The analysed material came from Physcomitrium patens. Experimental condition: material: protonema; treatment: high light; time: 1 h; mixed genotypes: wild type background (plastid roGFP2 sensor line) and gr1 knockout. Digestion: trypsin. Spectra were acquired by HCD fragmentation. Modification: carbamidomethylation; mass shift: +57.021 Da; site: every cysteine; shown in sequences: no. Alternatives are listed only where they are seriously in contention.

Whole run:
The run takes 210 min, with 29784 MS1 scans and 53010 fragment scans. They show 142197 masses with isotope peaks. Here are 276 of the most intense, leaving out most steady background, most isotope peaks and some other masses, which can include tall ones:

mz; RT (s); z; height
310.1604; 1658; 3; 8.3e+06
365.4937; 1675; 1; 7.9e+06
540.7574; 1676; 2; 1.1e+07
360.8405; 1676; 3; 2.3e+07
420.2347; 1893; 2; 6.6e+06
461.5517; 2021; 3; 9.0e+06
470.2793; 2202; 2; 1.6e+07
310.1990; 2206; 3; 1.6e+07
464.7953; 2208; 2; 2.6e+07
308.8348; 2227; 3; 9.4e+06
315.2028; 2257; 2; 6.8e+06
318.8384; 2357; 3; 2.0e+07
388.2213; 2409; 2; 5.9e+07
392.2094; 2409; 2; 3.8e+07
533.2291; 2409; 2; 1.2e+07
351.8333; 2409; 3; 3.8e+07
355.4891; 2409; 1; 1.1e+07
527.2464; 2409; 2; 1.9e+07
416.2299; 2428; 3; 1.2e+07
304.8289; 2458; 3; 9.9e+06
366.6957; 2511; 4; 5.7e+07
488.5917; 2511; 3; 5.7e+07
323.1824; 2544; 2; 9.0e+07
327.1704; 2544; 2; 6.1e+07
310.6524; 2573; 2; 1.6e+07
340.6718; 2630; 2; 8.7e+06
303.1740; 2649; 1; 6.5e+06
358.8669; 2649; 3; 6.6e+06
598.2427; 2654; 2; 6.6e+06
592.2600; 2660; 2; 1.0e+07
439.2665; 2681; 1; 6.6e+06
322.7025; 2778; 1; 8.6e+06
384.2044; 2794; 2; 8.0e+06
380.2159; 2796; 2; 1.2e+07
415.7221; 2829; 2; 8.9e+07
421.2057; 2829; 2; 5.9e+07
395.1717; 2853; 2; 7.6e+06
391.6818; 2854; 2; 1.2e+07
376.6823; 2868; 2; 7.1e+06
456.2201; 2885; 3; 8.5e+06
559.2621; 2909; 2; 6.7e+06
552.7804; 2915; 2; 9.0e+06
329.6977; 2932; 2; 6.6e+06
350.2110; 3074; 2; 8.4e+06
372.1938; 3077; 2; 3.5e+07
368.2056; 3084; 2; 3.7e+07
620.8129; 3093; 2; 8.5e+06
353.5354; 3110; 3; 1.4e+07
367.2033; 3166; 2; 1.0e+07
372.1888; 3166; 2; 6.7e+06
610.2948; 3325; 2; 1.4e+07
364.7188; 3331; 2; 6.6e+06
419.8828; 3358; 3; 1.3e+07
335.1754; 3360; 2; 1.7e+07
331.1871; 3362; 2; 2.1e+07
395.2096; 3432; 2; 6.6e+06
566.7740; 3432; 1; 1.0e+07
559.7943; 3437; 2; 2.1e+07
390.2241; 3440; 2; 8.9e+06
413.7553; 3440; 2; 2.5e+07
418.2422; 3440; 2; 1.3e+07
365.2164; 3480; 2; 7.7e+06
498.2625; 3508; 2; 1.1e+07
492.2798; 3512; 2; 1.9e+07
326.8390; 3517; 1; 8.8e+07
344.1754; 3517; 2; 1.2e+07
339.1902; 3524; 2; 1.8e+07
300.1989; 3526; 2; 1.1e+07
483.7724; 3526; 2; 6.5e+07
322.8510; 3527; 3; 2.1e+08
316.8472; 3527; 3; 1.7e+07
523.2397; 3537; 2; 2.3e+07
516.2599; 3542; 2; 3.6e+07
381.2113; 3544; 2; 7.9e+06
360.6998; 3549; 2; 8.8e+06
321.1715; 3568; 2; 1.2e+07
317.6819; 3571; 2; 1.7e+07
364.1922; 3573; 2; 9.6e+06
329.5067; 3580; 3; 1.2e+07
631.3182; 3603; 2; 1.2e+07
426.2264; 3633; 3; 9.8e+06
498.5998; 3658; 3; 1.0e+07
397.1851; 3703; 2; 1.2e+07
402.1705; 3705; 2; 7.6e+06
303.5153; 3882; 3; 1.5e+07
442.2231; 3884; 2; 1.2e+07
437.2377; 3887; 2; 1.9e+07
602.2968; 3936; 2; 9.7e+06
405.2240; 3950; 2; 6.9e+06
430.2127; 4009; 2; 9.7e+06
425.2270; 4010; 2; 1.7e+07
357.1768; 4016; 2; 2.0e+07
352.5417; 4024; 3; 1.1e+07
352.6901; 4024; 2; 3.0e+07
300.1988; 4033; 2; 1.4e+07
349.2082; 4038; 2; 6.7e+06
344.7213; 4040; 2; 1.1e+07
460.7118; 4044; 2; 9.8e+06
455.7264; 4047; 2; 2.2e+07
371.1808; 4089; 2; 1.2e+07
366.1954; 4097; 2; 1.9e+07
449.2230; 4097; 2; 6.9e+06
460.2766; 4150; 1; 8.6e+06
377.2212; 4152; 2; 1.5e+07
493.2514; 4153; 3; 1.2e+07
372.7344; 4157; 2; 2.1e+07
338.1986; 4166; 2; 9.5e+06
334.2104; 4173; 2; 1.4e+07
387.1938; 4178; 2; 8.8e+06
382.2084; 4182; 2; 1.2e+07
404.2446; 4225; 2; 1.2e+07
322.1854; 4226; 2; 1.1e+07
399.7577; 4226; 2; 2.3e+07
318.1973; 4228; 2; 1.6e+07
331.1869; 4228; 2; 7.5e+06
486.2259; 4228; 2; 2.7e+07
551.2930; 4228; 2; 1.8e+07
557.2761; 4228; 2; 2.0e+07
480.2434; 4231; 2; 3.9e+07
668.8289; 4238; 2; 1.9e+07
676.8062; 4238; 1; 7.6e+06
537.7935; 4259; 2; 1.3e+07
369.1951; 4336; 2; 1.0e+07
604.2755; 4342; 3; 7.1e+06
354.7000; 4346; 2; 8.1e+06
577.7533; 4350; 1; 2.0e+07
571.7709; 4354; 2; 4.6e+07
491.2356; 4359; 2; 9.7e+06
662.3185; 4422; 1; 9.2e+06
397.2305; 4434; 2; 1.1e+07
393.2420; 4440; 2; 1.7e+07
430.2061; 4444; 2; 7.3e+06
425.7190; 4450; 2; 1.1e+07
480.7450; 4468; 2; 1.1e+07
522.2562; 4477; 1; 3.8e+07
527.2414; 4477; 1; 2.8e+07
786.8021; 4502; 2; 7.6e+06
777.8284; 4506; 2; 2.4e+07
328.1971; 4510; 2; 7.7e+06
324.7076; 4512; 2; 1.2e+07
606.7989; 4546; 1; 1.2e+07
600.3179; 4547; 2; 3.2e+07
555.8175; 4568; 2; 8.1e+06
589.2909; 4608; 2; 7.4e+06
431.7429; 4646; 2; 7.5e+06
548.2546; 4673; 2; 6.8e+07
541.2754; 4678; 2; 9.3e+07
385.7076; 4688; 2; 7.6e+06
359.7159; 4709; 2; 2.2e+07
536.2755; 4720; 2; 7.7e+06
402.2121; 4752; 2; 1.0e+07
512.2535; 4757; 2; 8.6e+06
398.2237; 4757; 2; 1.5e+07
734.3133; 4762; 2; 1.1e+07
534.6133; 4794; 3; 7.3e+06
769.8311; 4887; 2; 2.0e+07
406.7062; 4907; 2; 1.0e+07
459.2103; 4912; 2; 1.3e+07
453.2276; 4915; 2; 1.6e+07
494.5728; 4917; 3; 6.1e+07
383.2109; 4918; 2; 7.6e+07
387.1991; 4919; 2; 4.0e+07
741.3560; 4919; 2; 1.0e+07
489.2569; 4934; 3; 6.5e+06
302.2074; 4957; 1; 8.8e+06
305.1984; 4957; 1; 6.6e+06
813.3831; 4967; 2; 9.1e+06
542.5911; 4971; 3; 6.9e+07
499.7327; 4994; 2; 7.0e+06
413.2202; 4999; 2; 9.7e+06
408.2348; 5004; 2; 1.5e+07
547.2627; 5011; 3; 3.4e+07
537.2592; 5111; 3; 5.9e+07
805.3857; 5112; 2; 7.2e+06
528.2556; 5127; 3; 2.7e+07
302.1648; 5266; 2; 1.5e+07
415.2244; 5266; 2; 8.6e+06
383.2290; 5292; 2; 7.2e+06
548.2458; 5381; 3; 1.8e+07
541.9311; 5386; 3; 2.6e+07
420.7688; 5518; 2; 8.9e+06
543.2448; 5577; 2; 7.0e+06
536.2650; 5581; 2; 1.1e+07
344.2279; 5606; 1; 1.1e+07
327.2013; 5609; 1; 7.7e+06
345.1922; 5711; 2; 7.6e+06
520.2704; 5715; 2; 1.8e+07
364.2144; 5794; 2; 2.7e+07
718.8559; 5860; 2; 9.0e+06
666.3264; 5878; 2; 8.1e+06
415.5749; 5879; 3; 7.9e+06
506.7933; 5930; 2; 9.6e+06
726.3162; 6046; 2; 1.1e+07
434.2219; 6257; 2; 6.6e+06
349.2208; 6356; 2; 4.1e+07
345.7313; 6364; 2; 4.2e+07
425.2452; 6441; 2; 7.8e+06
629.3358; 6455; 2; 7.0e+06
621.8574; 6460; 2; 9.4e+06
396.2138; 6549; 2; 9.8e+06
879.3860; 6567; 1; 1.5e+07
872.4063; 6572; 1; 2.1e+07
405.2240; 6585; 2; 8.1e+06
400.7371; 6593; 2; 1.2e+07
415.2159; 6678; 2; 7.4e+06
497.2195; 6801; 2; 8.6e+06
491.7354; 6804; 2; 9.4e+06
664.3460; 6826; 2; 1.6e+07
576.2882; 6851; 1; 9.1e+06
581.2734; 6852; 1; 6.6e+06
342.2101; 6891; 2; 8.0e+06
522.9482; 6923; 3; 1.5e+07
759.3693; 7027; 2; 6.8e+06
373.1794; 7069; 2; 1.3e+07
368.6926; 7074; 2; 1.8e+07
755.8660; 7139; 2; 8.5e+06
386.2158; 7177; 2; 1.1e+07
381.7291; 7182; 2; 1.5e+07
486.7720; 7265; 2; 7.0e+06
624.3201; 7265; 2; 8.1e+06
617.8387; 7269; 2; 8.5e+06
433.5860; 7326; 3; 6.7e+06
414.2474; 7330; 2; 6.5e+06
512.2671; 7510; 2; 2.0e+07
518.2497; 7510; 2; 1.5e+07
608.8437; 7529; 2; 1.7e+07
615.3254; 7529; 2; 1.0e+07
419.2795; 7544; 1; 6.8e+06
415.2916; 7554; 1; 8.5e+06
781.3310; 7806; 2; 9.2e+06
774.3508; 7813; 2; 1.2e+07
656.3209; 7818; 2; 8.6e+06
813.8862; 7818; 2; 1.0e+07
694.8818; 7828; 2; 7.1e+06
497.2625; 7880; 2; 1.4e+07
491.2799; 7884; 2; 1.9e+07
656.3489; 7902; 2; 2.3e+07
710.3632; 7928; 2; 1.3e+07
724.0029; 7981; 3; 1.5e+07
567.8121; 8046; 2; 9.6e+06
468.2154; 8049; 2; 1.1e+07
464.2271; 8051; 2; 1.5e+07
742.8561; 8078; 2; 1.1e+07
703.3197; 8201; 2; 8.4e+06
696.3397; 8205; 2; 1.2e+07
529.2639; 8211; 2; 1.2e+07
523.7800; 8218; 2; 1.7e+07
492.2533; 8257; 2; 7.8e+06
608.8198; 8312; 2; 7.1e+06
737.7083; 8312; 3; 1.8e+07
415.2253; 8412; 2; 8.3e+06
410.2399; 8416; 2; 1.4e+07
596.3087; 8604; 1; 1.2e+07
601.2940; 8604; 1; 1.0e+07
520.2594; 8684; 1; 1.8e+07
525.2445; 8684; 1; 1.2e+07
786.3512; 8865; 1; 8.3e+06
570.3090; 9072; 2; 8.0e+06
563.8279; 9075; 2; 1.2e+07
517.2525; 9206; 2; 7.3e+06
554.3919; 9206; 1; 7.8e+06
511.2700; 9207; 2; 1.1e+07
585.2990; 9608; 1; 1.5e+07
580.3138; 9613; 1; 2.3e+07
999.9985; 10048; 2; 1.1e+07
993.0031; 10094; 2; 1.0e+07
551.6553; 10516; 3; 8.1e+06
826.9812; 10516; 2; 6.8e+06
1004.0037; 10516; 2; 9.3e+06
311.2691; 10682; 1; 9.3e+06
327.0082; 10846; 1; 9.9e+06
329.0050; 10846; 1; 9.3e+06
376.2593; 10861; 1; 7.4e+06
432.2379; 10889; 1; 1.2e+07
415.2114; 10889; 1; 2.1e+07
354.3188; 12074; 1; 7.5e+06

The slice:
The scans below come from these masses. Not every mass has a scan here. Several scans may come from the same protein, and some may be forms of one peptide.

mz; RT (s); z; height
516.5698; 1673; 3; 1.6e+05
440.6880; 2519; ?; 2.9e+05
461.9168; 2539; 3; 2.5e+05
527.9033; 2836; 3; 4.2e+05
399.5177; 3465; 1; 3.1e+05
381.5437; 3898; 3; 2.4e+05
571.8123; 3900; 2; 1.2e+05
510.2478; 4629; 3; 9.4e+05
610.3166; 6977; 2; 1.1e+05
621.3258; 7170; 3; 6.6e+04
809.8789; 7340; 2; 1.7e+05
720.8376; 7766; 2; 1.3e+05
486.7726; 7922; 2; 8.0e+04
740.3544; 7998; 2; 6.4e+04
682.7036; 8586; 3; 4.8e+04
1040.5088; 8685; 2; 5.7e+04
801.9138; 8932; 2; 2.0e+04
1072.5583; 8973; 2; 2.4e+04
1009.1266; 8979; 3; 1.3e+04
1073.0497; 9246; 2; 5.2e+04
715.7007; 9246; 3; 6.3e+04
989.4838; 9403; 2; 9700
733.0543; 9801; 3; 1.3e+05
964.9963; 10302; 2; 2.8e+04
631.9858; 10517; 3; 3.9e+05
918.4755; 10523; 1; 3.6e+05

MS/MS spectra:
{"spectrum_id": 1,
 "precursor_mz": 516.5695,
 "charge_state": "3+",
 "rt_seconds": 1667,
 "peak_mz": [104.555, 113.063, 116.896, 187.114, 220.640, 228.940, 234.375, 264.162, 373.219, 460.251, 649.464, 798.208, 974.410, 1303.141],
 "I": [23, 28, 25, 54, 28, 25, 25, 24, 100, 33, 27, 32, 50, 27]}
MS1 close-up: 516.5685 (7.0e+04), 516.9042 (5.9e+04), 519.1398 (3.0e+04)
Candidates, best first:
1) LEREESDDNSPTR: 90%
From: Glucose-6-phosphate 1-dehydrogenase (LOC112275726, A9TFZ3)
Matched peaks: y3 (373.219); y3^2 (187.114); y4 (460.251); b8 (974.410)

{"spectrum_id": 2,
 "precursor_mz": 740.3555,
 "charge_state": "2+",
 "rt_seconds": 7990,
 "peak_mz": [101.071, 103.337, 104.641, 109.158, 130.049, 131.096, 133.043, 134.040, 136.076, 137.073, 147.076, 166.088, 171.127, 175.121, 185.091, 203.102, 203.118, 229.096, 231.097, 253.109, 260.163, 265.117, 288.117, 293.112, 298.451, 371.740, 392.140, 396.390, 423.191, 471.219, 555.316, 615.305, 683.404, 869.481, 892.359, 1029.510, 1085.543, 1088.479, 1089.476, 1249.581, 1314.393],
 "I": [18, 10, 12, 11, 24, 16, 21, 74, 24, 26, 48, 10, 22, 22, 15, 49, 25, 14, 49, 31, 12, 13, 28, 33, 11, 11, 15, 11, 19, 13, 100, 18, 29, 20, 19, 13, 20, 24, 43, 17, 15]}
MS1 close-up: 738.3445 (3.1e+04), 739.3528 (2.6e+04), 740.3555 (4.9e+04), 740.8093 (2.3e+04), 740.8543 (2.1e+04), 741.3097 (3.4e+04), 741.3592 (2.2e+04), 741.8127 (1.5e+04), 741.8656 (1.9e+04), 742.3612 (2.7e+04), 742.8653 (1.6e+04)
Candidates, best first:
1) TEGYCWKPPTLQ: 99%
From: Glucose-6-phosphate 1-dehydrogenase (LOC112275726, A9TFZ3)
Matched peaks: y1 (147.076); y2 (260.163); y5 (555.316); y6 (683.404); y7 (869.481); y8 (1029.510); y10 (1249.581); b2 (231.097); b3 (288.117); y1-NH3 (130.049); a2 (203.102); immonium Q (101.071); immonium C(cam) (133.043); immonium Y (136.076)

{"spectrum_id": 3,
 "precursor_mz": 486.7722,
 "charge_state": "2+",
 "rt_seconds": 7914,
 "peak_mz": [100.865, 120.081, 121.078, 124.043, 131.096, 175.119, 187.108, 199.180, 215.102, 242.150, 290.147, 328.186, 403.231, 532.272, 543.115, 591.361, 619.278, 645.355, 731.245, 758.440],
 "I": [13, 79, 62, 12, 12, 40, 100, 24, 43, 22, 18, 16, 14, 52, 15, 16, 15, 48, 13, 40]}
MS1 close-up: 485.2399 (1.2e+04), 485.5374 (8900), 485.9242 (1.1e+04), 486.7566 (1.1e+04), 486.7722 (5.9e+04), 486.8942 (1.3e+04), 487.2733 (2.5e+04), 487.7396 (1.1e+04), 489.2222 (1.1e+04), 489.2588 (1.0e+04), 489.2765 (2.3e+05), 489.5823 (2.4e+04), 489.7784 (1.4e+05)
Candidates, best first:
1) DVLLEIDR: 99%
From: Methyltransferase (LOC112280962, A9S2J8)
Matched peaks: y1 (175.119); y2 (290.147); y3 (403.231); y4 (532.272); y5 (645.355); y6 (758.440); b2 (215.102); b3 (328.186); a2 (187.108)

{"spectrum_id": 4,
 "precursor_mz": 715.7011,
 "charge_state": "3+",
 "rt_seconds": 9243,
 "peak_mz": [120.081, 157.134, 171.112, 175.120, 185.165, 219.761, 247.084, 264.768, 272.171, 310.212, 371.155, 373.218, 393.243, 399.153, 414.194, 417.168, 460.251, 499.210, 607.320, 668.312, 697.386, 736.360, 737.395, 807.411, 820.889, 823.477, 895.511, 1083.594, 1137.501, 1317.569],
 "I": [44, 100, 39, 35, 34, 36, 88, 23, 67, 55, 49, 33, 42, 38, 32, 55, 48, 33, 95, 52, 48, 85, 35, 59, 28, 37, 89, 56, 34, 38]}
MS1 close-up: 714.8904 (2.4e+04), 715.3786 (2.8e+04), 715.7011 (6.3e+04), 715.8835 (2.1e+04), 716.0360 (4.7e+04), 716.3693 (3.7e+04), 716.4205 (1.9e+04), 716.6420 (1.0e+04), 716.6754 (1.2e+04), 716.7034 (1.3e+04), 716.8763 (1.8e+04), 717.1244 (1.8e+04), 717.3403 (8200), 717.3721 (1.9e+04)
Candidates, best first:
1) AIN[+0.9840]GQLVLPTGDGTAEFSTPR: 85%
2) AINGQ[+0.9840]LVLPTGDGTAEFSTPR: 5%
From: NADH:flavin oxidoreductase/NADH oxidase N-terminal domain-containing protein (LOC112280418, A9RBD6)
Matched peaks (top candidate): y1 (175.120); y2 (272.171); y3 (373.218); y4 (460.251); y5 (607.320); y6 (736.360); y11 (1137.501); y13^2 (668.312); b7 (697.386); a2 (157.134); int. VLP (310.212); int. PTGD (371.155); int. IN[+0.9840]GQ (414.194); immonium F (120.081)

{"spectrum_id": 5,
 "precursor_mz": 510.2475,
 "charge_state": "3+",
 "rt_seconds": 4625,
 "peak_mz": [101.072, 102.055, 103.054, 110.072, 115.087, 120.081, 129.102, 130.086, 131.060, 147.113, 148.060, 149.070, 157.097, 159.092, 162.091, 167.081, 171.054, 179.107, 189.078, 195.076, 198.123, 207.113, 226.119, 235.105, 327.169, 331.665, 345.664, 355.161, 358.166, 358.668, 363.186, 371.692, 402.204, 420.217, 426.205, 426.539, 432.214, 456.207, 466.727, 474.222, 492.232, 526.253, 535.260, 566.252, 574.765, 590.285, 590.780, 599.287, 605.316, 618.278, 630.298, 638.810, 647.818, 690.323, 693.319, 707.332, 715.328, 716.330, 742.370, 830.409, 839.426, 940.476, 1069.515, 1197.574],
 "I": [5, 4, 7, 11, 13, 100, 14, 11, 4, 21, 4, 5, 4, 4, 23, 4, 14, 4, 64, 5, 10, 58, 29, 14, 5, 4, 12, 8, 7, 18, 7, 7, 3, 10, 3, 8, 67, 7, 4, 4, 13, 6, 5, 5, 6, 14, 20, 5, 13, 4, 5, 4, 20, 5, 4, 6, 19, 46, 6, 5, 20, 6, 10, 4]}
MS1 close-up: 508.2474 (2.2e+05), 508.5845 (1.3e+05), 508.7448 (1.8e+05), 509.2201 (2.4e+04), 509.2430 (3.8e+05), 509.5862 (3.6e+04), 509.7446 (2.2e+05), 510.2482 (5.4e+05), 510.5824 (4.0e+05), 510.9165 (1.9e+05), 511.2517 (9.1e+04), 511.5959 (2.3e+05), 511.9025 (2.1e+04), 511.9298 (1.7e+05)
Candidates, best first:
1) FSPQETPHIETDK: 99%
From: NADH:flavin oxidoreductase/NADH oxidase N-terminal domain-containing protein (LOC112280418, A9RBD6)
Matched peaks: y1 (147.113); y3 (363.186); y4 (492.232); y5 (605.316); y6 (742.370); y6^2 (371.692); y7 (839.426); y7^2 (420.217); y8 (940.476); y9 (1069.515); y9^2 (535.260); y10 (1197.574); y10^2 (599.287); y11^2 (647.818); y11^3 (432.214); b2 (235.105); y1-H2O (129.102); y1-NH3 (130.086); y4-H2O (474.222); y9-H2O^2 (526.253); y10-H2O^2 (590.285); y10-NH3^2 (590.780); y11-H2O^2 (638.810); b10-H2O^2 (574.765); a2 (207.113); int. PQ-CO (198.123); int. PQ (226.119); int. PQE (355.161); int. PQET (456.207); int. PQETPH (690.323); int. PHIETD (693.319); immonium Q (101.072); immonium E (102.055); immonium H (110.072); immonium F (120.081)

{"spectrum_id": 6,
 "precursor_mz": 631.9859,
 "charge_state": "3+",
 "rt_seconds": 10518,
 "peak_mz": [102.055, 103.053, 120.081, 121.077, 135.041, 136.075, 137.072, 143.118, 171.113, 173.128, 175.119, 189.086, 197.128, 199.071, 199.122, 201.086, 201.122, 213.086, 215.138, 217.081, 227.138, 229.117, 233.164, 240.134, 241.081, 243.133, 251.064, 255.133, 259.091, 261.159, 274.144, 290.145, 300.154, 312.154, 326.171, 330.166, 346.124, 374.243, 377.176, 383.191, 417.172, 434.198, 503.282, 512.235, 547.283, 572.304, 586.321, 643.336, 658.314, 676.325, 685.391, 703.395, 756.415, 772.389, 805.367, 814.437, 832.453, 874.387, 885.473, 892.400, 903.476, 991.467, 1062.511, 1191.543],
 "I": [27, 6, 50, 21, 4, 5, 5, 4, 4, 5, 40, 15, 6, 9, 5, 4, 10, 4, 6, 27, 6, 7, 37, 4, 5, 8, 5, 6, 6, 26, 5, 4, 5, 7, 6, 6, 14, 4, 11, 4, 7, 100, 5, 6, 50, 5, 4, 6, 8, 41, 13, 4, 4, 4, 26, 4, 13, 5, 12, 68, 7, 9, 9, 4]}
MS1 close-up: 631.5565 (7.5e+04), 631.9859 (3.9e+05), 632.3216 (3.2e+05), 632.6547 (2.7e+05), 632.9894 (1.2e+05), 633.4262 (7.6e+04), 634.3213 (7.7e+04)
Candidates, best first:
1) FLIETVEAVSEEIGSDR: 99%
From: NADH:flavin oxidoreductase/NADH oxidase N-terminal domain-containing protein (LOC112280418, A9RBD6)
Matched peaks: y1 (175.119); y2 (290.145); y3 (377.176); y4 (434.198); y5 (547.283); y5^2 (274.144); y6 (676.325); y7 (805.367); y8 (892.400); y9 (991.467); y10 (1062.511); y11 (1191.543); b2 (261.159); b3 (374.243); b4 (503.282); b6 (703.395); b8 (903.476); y4-NH3 (417.172); y6-H2O (658.314); y8-H2O (874.387); b5-H2O (586.321); b6-H2O (685.391); b7-H2O (814.437); b8-H2O (885.473); a2 (233.164); int. AV-CO (143.118); int. AV (171.113); int. TV-CO (173.128); int. SE-CO (189.086); int. SE-H2O (199.071); int. EA (201.086); int. TV (201.122); int. IE-CO (215.138); int. SE (217.081); int. VE (229.117); int. EE-H2O (241.081); int. IE (243.133); int. EE (259.091); int. VEA (300.154); int. ETV-H2O (312.154); int. ETV (330.166); int. SEE (346.124); immonium E (102.055); immonium F (120.081)

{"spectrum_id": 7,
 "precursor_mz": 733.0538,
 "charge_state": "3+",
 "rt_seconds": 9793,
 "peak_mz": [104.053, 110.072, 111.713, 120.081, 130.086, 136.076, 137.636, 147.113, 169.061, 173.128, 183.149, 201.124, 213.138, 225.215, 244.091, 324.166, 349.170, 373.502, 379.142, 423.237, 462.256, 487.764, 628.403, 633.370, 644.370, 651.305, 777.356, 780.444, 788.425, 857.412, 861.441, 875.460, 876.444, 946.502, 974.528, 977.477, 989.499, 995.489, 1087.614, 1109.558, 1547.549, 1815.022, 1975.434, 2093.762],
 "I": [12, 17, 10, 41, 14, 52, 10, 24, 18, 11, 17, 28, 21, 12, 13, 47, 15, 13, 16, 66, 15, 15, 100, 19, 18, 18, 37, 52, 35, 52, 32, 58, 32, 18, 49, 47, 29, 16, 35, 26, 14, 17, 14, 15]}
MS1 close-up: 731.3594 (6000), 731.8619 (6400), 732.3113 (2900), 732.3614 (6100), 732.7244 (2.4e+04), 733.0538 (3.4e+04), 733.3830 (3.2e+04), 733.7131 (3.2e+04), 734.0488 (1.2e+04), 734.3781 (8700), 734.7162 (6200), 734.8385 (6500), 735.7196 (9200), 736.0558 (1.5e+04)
Candidates, best first:
1) STHPDLPLILYASGSGGLLER isolated at M+1: 90%
From: Uroporphyrinogen decarboxylase (LOC112285733, A0A2K1K7K0)
Matched peaks: y6 (644.370); y8 (788.425); y9 (875.460); y10 (946.502); y11 (1109.558); b6 (651.305); b8 (861.441); b9 (974.528); b9^2 (487.764); b10 (1087.614); immonium H (110.072); immonium Y (136.076)

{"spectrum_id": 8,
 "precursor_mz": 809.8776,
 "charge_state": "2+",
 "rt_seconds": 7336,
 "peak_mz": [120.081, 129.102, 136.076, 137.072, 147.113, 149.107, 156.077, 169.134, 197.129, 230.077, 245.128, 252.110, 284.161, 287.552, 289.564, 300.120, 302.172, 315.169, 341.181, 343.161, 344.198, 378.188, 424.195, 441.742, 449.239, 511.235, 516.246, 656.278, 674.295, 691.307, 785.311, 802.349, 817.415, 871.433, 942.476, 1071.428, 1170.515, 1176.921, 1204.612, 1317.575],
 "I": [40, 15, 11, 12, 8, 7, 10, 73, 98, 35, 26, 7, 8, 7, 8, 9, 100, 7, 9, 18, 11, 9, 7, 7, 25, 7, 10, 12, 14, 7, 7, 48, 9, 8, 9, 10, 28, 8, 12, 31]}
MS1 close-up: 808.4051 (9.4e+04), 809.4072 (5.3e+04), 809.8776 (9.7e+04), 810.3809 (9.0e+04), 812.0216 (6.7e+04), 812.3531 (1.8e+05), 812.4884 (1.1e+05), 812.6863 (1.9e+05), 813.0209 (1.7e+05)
Candidates, best first:
1) ATHNSYQPDGVFPVS: 99%
From: NADH:flavin oxidoreductase/NADH oxidase N-terminal domain-containing protein (LOC112280418, A9RBD6)
Matched peaks: y3 (302.172); y4 (449.239); y8 (817.415); b4 (424.195); b5 (511.235); b6 (674.295); b7 (802.349); b10 (1071.428); b11 (1170.515); b12 (1317.575); y3-H2O (284.161); b6-H2O (656.278); b7-NH3 (785.311); int. PV-CO (169.134); int. PV (197.129); int. FP (245.128); int. HN (252.110); int. VFP (344.198); int. PDGVF (516.246); immonium F (120.081); immonium Y (136.076)

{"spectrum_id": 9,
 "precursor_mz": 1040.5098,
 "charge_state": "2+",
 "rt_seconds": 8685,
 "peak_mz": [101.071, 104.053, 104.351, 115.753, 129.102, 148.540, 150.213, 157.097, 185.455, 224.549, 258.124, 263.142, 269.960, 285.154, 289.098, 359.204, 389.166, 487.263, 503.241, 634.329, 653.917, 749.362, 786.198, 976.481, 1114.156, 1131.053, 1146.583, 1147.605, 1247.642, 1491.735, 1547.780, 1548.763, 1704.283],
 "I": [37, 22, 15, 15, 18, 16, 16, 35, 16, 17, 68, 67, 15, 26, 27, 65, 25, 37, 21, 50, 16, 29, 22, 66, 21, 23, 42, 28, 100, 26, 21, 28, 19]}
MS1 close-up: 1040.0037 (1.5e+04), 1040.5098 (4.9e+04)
Candidates, best first:
1) GVQCSGSGVTGINLDFGAPSR isolated at M+1: 99%
From: Leucine-rich repeat-containing N-terminal plant-type domain-containing protein (LOC112273894, A0A7I4CB87)
Matched peaks: y3 (359.204); y5 (487.263); y6 (634.329); y7 (749.362); y9 (976.481); y11 (1146.583); y12 (1247.642); y16 (1547.780); b2 (157.097); b3 (285.154); a2 (129.102); int. QC (289.098); immonium Q (101.071)

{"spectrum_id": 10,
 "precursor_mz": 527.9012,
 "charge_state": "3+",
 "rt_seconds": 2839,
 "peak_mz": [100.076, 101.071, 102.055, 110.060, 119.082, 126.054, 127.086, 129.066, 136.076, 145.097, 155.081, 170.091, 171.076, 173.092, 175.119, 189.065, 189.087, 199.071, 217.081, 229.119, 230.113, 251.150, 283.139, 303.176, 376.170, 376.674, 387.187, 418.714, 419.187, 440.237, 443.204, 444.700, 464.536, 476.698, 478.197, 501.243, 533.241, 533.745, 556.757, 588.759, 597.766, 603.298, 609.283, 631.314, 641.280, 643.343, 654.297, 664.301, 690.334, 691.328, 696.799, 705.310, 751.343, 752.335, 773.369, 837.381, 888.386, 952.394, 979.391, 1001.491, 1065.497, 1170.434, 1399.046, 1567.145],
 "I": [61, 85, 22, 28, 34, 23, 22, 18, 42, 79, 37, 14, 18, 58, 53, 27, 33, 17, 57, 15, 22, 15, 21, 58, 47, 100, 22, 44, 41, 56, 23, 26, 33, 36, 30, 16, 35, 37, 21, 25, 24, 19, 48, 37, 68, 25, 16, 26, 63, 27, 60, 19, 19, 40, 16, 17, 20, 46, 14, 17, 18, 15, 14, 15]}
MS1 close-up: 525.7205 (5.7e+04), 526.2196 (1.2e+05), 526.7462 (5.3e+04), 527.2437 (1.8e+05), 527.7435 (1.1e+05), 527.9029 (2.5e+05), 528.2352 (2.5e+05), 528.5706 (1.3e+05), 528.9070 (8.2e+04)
Candidates, best first:
1) ATQSELDM[+15.9949]SYHQR: 90%
From: Glucose-6-phosphate 1-dehydrogenase (LOC112275726, A9TFZ3)
Matched peaks: y1 (175.119); y2 (303.176); y3 (440.237); y4 (603.298); y5 (690.334); y6 (837.381); y6^2 (419.187); y7 (952.394); y7^2 (476.698); y8 (1065.497); y8^2 (533.241); y9^2 (597.766); y10^2 (641.280); y11^2 (705.310); b2 (173.092); b9 (979.391); y6-CH4SO (773.369); y6-CH4SO^2 (387.187); y7-CH4SO^2 (444.700); y8-CH4SO^2 (501.243); y9-H2O^2 (588.759); y10-CH4SO^2 (609.283); y11-NH3^2 (696.799); b2-H2O (155.081); b3-H2O (283.139); a2 (145.097); int. SE-CO (189.087); int. SE-H2O (199.071); int. SE (217.081); int. LD (229.119); int. TQ (230.113); immonium Q (101.071); immonium E (102.055); immonium Y (136.076); y8^2+i (533.745)

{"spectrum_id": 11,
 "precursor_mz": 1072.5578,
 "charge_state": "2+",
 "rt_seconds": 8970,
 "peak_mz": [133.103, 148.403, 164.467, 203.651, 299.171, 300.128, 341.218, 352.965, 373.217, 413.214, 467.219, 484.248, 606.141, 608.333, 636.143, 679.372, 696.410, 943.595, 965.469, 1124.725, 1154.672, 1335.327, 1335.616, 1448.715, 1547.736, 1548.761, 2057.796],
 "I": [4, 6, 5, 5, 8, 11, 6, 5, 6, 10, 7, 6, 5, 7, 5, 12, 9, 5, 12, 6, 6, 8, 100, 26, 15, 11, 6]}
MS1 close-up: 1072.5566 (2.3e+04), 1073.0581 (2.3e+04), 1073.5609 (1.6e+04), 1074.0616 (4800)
Candidates, best first:
1) AINGQLVLPTGDGTAEFSTPR: 90%
From: NADH:flavin oxidoreductase/NADH oxidase N-terminal domain-containing protein (LOC112280418, A9RBD6)
Matched peaks: y3 (373.217); y9 (965.469); y13 (1335.616); y14 (1448.715); b3 (299.171); b5 (484.248); b7 (696.410); b5-NH3 (467.219); b7-NH3 (679.372); int. NGQ (300.128); int. QLV (341.218); int. INGQ (413.214)

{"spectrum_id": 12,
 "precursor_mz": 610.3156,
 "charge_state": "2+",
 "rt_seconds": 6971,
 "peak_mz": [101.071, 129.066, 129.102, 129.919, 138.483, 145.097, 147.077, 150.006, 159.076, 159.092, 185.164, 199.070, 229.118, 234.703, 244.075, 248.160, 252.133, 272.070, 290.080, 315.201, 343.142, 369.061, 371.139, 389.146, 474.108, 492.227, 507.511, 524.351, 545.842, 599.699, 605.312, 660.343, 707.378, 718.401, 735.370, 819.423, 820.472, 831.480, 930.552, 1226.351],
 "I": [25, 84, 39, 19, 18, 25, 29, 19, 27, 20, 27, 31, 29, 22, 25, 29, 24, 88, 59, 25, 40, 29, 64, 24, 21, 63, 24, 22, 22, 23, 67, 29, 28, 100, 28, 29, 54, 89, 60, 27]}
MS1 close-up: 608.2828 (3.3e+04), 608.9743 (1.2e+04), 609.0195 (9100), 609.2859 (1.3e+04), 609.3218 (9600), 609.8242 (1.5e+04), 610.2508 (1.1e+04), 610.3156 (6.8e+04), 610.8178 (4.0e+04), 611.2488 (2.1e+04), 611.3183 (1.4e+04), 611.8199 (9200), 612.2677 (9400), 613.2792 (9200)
Candidates, best first:
1) ECVILIDETK: 99%
From: ribose-5-phosphate isomerase (LOC112272703, A0A2K1IXK1)
Matched peaks: y2 (248.160); y4 (492.227); y5 (605.312); y6 (718.401); y7 (831.480); y8 (930.552); b2 (290.080); b3 (389.146); y1-H2O (129.102); b2-H2O (272.070); b3-H2O (371.139); int. ID (229.118)

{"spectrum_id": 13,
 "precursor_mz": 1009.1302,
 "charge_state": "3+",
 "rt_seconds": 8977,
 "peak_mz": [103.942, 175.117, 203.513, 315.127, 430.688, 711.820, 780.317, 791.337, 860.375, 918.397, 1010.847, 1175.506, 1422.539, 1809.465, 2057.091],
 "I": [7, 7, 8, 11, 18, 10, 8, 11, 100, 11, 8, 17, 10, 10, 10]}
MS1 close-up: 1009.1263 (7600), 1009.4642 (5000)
Candidates, best first:
1) TVGMEGSGAQYQNVQDAIDSIPESNEER isolated at M+1: 55%
From: Pectinesterase (LOC112282756, A0A2K1KJF2), if the peptide is right
Matched peaks: y1 (175.117); y7 (860.375); y7^2 (430.688); y10 (1175.506); b10 (918.397); int. QDA (315.127)

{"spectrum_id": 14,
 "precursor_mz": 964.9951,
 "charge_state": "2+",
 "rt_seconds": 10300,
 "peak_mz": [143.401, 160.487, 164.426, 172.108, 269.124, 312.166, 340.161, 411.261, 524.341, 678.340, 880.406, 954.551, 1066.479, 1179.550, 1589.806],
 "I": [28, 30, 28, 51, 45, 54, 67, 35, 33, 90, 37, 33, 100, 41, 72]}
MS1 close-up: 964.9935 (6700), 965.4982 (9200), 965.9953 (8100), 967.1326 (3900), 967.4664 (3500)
Candidates, best first:
1) GGPGAPSLLIWSDPEASFK: 90%
From: Leucine-rich repeat-containing N-terminal plant-type domain-containing protein (LOC112273894, A0A7I4CB87)
Matched peaks: y6 (678.340); y8 (880.406); y9 (1066.479); y10 (1179.550); y14 (1589.806); b4 (269.124); b5 (340.161); a5 (312.166); int. PSLL (411.261); int. PSLLI (524.341)

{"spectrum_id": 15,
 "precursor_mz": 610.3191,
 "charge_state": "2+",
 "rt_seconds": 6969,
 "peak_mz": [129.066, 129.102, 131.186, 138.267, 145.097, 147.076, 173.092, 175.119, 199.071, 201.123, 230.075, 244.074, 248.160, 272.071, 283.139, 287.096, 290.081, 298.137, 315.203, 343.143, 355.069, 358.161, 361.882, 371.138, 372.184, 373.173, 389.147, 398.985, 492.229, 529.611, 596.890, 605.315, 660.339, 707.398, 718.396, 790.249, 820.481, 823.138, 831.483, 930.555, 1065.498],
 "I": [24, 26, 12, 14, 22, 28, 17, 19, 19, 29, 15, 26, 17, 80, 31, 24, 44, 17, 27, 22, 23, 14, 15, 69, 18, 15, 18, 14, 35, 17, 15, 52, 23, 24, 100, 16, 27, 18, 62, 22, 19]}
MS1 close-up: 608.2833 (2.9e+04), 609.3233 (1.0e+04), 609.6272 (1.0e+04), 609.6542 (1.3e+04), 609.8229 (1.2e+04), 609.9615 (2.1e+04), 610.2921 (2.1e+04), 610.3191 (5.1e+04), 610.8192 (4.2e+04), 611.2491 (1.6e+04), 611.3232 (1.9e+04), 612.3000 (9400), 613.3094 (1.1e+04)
The same precursor as scan 12 and at about the same time. Shared peaks include that scan's b2, b3, y2, y4, y5, y6, y7 and y8.
Candidates, best first:
1) ECVILIDETK: 99%
From: ribose-5-phosphate isomerase (LOC112272703, A0A2K1IXK1)
Matched peaks: y2 (248.160); y4 (492.229); y5 (605.315); y6 (718.396); y7 (831.483); y8 (930.555); b2 (290.081); b3 (389.147); y1-H2O (129.102); b2-H2O (272.071); b3-H2O (371.138); int. IDE (358.161)

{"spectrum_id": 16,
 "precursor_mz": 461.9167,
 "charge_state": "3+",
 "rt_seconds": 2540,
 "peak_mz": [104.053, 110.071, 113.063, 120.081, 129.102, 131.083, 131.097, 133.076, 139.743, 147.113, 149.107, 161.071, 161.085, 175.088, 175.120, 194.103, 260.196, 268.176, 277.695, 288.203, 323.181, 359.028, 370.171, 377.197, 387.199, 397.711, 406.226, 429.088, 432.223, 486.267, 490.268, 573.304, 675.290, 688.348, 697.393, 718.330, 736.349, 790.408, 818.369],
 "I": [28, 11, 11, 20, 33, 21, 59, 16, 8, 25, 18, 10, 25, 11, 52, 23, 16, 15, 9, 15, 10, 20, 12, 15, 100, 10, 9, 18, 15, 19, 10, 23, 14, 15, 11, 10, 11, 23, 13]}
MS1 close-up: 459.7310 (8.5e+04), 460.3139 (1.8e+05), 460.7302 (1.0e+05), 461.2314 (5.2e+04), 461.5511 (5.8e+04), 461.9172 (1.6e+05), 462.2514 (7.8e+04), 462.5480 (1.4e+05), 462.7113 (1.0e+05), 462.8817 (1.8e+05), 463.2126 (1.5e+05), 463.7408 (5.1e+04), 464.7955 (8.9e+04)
Candidates, best first:
1) KRPSLDNSVPDR: 90%
From: Suppressor of forked domain-containing protein (LOC112277924, A0A2K1L1J2)
Matched peaks: y1 (175.120); y3 (387.199); y3^2 (194.103); y4 (486.267); y5 (573.304); b6 (697.393); b7^2 (406.226); y3-NH3 (370.171); b2-NH3 (268.176); b7-NH3^2 (397.711); b9-H2O^2 (490.268)

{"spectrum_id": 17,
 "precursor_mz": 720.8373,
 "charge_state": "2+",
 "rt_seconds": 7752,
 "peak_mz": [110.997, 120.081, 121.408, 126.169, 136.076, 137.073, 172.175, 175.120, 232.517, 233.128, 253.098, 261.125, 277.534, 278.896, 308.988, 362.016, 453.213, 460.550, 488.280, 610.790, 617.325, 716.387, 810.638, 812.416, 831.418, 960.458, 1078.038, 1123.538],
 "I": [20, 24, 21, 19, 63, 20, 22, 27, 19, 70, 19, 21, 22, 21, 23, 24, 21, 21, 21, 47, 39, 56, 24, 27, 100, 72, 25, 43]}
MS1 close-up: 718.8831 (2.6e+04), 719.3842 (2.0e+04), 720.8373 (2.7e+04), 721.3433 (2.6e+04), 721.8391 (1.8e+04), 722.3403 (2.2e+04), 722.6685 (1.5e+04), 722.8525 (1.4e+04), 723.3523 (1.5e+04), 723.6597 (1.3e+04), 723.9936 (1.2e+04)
Candidates, best first:
1) YGPYEDVEALER: 99%
From: Dolichyl-diphosphooligosaccharide--protein glycosyltransferase subunit 1 (LOC112273312, A0A2K1IVF1)
Matched peaks: y1 (175.120); y4 (488.280); y5 (617.325); y6 (716.387); y7 (831.418); y8 (960.458); y9 (1123.538); y10^2 (610.790); int. PY-CO (233.128); int. PY (261.125); immonium Y (136.076)

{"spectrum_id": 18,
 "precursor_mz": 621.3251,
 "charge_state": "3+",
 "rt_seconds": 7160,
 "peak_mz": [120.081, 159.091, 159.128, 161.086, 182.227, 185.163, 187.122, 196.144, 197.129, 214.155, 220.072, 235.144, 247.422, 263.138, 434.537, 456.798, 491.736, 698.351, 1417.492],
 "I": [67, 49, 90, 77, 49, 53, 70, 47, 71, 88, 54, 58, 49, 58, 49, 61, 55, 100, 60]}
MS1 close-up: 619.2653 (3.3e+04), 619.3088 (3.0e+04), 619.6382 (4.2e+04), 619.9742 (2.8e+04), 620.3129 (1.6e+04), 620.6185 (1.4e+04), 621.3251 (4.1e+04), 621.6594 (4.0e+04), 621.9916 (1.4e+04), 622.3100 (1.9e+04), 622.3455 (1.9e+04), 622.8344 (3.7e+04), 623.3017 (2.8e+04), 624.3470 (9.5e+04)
Candidates, best first: not identified

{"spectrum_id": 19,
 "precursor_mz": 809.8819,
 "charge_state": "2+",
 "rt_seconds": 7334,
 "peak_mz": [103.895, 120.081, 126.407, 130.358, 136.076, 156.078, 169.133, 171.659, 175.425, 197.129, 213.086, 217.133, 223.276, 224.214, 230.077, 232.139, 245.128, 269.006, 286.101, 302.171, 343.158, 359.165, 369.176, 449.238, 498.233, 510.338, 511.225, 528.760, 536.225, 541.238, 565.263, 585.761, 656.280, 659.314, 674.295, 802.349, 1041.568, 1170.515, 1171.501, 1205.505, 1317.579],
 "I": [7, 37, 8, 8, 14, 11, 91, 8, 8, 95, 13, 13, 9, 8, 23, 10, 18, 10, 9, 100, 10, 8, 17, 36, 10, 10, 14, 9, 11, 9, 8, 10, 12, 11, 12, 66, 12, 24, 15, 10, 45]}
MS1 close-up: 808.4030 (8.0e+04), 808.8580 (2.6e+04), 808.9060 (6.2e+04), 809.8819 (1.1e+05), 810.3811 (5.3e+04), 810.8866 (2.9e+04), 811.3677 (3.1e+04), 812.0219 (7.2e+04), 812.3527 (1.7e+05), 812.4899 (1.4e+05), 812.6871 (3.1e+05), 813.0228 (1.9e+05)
Same precursor as scan 8 and at about the same time. Recurring here: that scan's b5, b6, b7, b11, b12, y3 and y4.
Candidates, best first:
1) ATHNSYQPDGVFPVS: 90%
From: NADH:flavin oxidoreductase/NADH oxidase N-terminal domain-containing protein (LOC112280418, A9RBD6)
Matched peaks: y3 (302.171); y4 (449.238); b5 (511.225); b6 (674.295); b7 (802.349); b10^2 (536.225); b11 (1170.515); b11^2 (585.761); b12 (1317.579); b6-H2O (656.280); int. PV-CO (169.133); int. PV (197.129); int. PD (213.086); int. FP-CO (217.133); int. FP (245.128); int. PDGV (369.176); immonium F (120.081); immonium Y (136.076)

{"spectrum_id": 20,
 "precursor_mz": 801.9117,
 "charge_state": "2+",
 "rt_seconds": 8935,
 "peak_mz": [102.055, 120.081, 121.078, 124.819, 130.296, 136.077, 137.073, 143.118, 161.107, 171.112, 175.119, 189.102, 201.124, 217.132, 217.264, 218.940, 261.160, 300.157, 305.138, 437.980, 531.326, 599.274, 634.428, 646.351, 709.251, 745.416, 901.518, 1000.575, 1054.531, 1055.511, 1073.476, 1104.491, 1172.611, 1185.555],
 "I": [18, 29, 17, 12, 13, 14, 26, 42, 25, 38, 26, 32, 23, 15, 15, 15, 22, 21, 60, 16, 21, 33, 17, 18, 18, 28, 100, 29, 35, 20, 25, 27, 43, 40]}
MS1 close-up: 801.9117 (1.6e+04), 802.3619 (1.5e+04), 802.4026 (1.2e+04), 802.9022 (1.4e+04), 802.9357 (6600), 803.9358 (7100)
Candidates, best first:
1) GLEMGDVGVVDVSAVR: 99%
From: peptidylprolyl isomerase (LOC112288710, A0A7I4A568)
Matched peaks: y1 (175.119); y5 (531.326); y6 (646.351); y7 (745.416); y9 (901.518); y10 (1000.575); y12 (1172.611); b2 (171.112); b3 (300.157); a2 (143.118); immonium E (102.055)

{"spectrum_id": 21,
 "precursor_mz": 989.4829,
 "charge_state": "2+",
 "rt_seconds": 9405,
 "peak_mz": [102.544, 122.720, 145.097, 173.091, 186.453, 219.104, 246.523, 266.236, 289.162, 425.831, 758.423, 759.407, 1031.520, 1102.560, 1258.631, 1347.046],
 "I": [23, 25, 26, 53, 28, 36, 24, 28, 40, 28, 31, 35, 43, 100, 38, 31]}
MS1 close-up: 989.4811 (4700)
Candidates, best first:
1) TALDTGCGVASWGGELLNR isolated at M+1: 90%
From: Methyltransferase (LOC112280962, A9S2J8)
Matched peaks: y2 (289.162); y7 (758.423); y9 (1031.520); y10 (1102.560); y12 (1258.631); b2 (173.091); a2 (145.097)

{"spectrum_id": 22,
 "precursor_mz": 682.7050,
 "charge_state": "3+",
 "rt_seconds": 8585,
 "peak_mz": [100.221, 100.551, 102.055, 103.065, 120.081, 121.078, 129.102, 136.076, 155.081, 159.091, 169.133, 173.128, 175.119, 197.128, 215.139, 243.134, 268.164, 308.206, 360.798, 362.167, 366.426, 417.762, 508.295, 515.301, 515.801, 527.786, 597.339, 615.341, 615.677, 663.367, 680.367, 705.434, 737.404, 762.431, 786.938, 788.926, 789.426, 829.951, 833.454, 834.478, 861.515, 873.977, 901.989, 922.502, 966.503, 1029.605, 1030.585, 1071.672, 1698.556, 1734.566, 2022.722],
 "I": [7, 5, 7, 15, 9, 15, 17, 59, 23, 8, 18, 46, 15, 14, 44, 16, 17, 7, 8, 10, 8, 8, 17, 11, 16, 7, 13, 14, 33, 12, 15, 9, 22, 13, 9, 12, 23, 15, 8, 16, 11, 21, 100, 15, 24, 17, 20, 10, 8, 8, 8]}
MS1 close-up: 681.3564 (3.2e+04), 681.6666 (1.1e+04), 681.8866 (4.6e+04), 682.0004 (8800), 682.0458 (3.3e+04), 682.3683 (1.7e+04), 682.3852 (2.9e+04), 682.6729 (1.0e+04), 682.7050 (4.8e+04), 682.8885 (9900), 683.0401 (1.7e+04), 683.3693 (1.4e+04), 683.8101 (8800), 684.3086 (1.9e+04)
Candidates, best first:
1) IEGSSVLSAADREELSIIR isolated at M+1: 90%
From: Suppressor of forked domain-containing protein (LOC112277924, A0A2K1L1J2)
Matched peaks: y1 (175.119); y8^2 (508.295); y12^2 (680.367); y15^2 (829.951); y17^2 (901.989); y18^2 (966.503); b2 (243.134); a2 (215.139); immonium E (102.055)

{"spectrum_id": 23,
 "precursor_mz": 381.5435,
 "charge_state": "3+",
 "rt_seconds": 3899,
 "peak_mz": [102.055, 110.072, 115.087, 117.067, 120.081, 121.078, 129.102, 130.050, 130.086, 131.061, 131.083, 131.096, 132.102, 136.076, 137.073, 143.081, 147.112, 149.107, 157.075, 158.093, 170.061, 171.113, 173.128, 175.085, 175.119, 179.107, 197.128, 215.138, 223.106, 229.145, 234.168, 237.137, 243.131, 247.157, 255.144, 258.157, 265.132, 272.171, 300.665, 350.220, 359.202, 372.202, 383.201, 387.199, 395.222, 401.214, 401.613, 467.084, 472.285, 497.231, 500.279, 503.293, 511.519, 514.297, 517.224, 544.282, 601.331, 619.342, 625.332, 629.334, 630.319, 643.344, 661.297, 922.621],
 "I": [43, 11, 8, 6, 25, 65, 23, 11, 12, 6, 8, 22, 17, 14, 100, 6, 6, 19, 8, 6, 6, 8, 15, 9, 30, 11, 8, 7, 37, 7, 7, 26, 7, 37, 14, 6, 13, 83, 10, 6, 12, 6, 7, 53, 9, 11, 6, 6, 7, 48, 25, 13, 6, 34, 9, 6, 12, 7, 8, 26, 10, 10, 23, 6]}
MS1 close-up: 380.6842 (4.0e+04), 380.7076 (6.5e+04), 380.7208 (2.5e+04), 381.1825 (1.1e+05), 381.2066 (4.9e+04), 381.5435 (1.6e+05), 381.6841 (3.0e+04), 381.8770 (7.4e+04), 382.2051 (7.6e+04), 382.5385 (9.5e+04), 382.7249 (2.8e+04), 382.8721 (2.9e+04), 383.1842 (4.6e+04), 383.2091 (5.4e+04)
Candidates, best first:
1) RTELELEPR: 99%
From: Dolichyl-diphosphooligosaccharide--protein glycosyltransferase subunit 1 (LOC112273312, A0A2K1IVF1)
Matched peaks: y1 (175.119); y2 (272.171); y3 (401.214); y4 (514.297); y5 (643.344); b2 (258.157); b3 (387.199); b4 (500.279); b5 (629.334); y1-NH3 (158.093); y2-NH3 (255.144); y3-H2O (383.201); y5-H2O (625.332); a3 (359.202); a4 (472.285); a5 (601.331); immonium E (102.055)

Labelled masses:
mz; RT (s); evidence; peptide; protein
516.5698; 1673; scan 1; LEREESDDNSPTR; Glucose-6-phosphate 1-dehydrogenase (A9TFZ3)
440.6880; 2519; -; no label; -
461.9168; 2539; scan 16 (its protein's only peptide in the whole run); KRPSLDNSVPDR; Suppressor of forked domain-containing protein (A0A2K1L1J2) (rests on one peptide)
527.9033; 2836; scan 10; ATQSELDM[+15.9949]SYHQR; Glucose-6-phosphate 1-dehydrogenase (A9TFZ3)
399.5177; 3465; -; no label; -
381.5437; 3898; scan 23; RTELELEPR; Dolichyl-diphosphooligosaccharide--protein glycosyltransferase subunit 1 (A0A2K1IVF1)
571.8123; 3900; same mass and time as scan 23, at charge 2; RTELELEPR; Dolichyl-diphosphooligosaccharide--protein glycosyltransferase subunit 1 (A0A2K1IVF1)
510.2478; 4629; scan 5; FSPQETPHIETDK; NADH:flavin oxidoreductase/NADH oxidase N-terminal domain-containing protein (A9RBD6)
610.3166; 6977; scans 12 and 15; ECVILIDETK; ribose-5-phosphate isomerase (A0A2K1IXK1)
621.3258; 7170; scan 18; no label; -
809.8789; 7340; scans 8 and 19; ATHNSYQPDGVFPVS; NADH:flavin oxidoreductase/NADH oxidase N-terminal domain-containing protein (A9RBD6)
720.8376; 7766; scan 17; YGPYEDVEALER; Dolichyl-diphosphooligosaccharide--protein glycosyltransferase subunit 1 (A0A2K1IVF1)
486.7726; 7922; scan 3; DVLLEIDR; Methyltransferase (A9S2J8)
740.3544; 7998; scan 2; TEGYCWKPPTLQ; Glucose-6-phosphate 1-dehydrogenase (A9TFZ3)
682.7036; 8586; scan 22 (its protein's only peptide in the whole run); IEGSSVLSAADREELSIIR isolated at M+1; Suppressor of forked domain-containing protein (A0A2K1L1J2) (rests on one peptide)
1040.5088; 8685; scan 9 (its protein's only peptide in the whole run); GVQCSGSGVTGINLDFGAPSR isolated at M+1; Leucine-rich repeat-containing N-terminal plant-type domain-containing protein (A0A7I4CB87) (rests on one peptide)
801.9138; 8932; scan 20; GLEMGDVGVVDVSAVR; peptidylprolyl isomerase (A0A7I4A568)
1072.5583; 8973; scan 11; AINGQLVLPTGDGTAEFSTPR; NADH:flavin oxidoreductase/NADH oxidase N-terminal domain-containing protein (A9RBD6)
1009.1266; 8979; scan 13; TVGMEGSGAQYQNVQDAIDSIPESNEER isolated at M+1 (uncertain); Pectinesterase (A0A2K1KJF2), if the peptide is right
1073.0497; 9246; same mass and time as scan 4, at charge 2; AIN[+0.9840]GQLVLPTGDGTAEFSTPR; NADH:flavin oxidoreductase/NADH oxidase N-terminal domain-containing protein (A9RBD6)
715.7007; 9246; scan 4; AIN[+0.9840]GQLVLPTGDGTAEFSTPR; NADH:flavin oxidoreductase/NADH oxidase N-terminal domain-containing protein (A9RBD6)
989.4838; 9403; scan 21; TALDTGCGVASWGGELLNR isolated at M+1; Methyltransferase (A9S2J8)
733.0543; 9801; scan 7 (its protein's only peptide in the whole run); STHPDLPLILYASGSGGLLER isolated at M+1; Uroporphyrinogen decarboxylase (A0A2K1K7K0) (rests on one peptide)
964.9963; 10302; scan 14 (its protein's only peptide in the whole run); GGPGAPSLLIWSDPEASFK; Leucine-rich repeat-containing N-terminal plant-type domain-containing protein (A0A7I4CB87) (rests on one peptide)
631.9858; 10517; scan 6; FLIETVEAVSEEIGSDR; NADH:flavin oxidoreductase/NADH oxidase N-terminal domain-containing protein (A9RBD6)
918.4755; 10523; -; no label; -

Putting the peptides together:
- Scans 1, 2 and 10: 3 peptides of Glucose-6-phosphate 1-dehydrogenase (LOC112275726, A9TFZ3). These scans cover residues 145-157, 427-439 and 516-527 of its 532 residues.
- Scans 3 and 21: 2 peptides of Methyltransferase (LOC112280962, A9S2J8). These scans cover residues 199-217 and 531-538 of its 600 residues.
- Scans 4, 5, 6, 8, 11 and 19: 4 peptides of NADH:flavin oxidoreductase/NADH oxidase N-terminal domain-containing protein (LOC112280418, A9RBD6). These scans cover residues 130-144, 149-169, 233-249 and 294-306 of its 394 residues.
- Scans 9 and 14: 2 peptides of Leucine-rich repeat-containing N-terminal plant-type domain-containing protein (LOC112273894, A0A7I4CB87). These scans cover residues 94-133 of its 340 residues.
- Scans 16 and 22: 2 peptides of Suppressor of forked domain-containing protein (LOC112277924, A0A2K1L1J2). These scans cover residues 560-578 and 613-624 of its 740 residues.
- Scans 17 and 23: 2 peptides of Dolichyl-diphosphooligosaccharide--protein glycosyltransferase subunit 1 (LOC112273312, A0A2K1IVF1). These scans cover residues 196-207 and 309-317 of its 626 residues.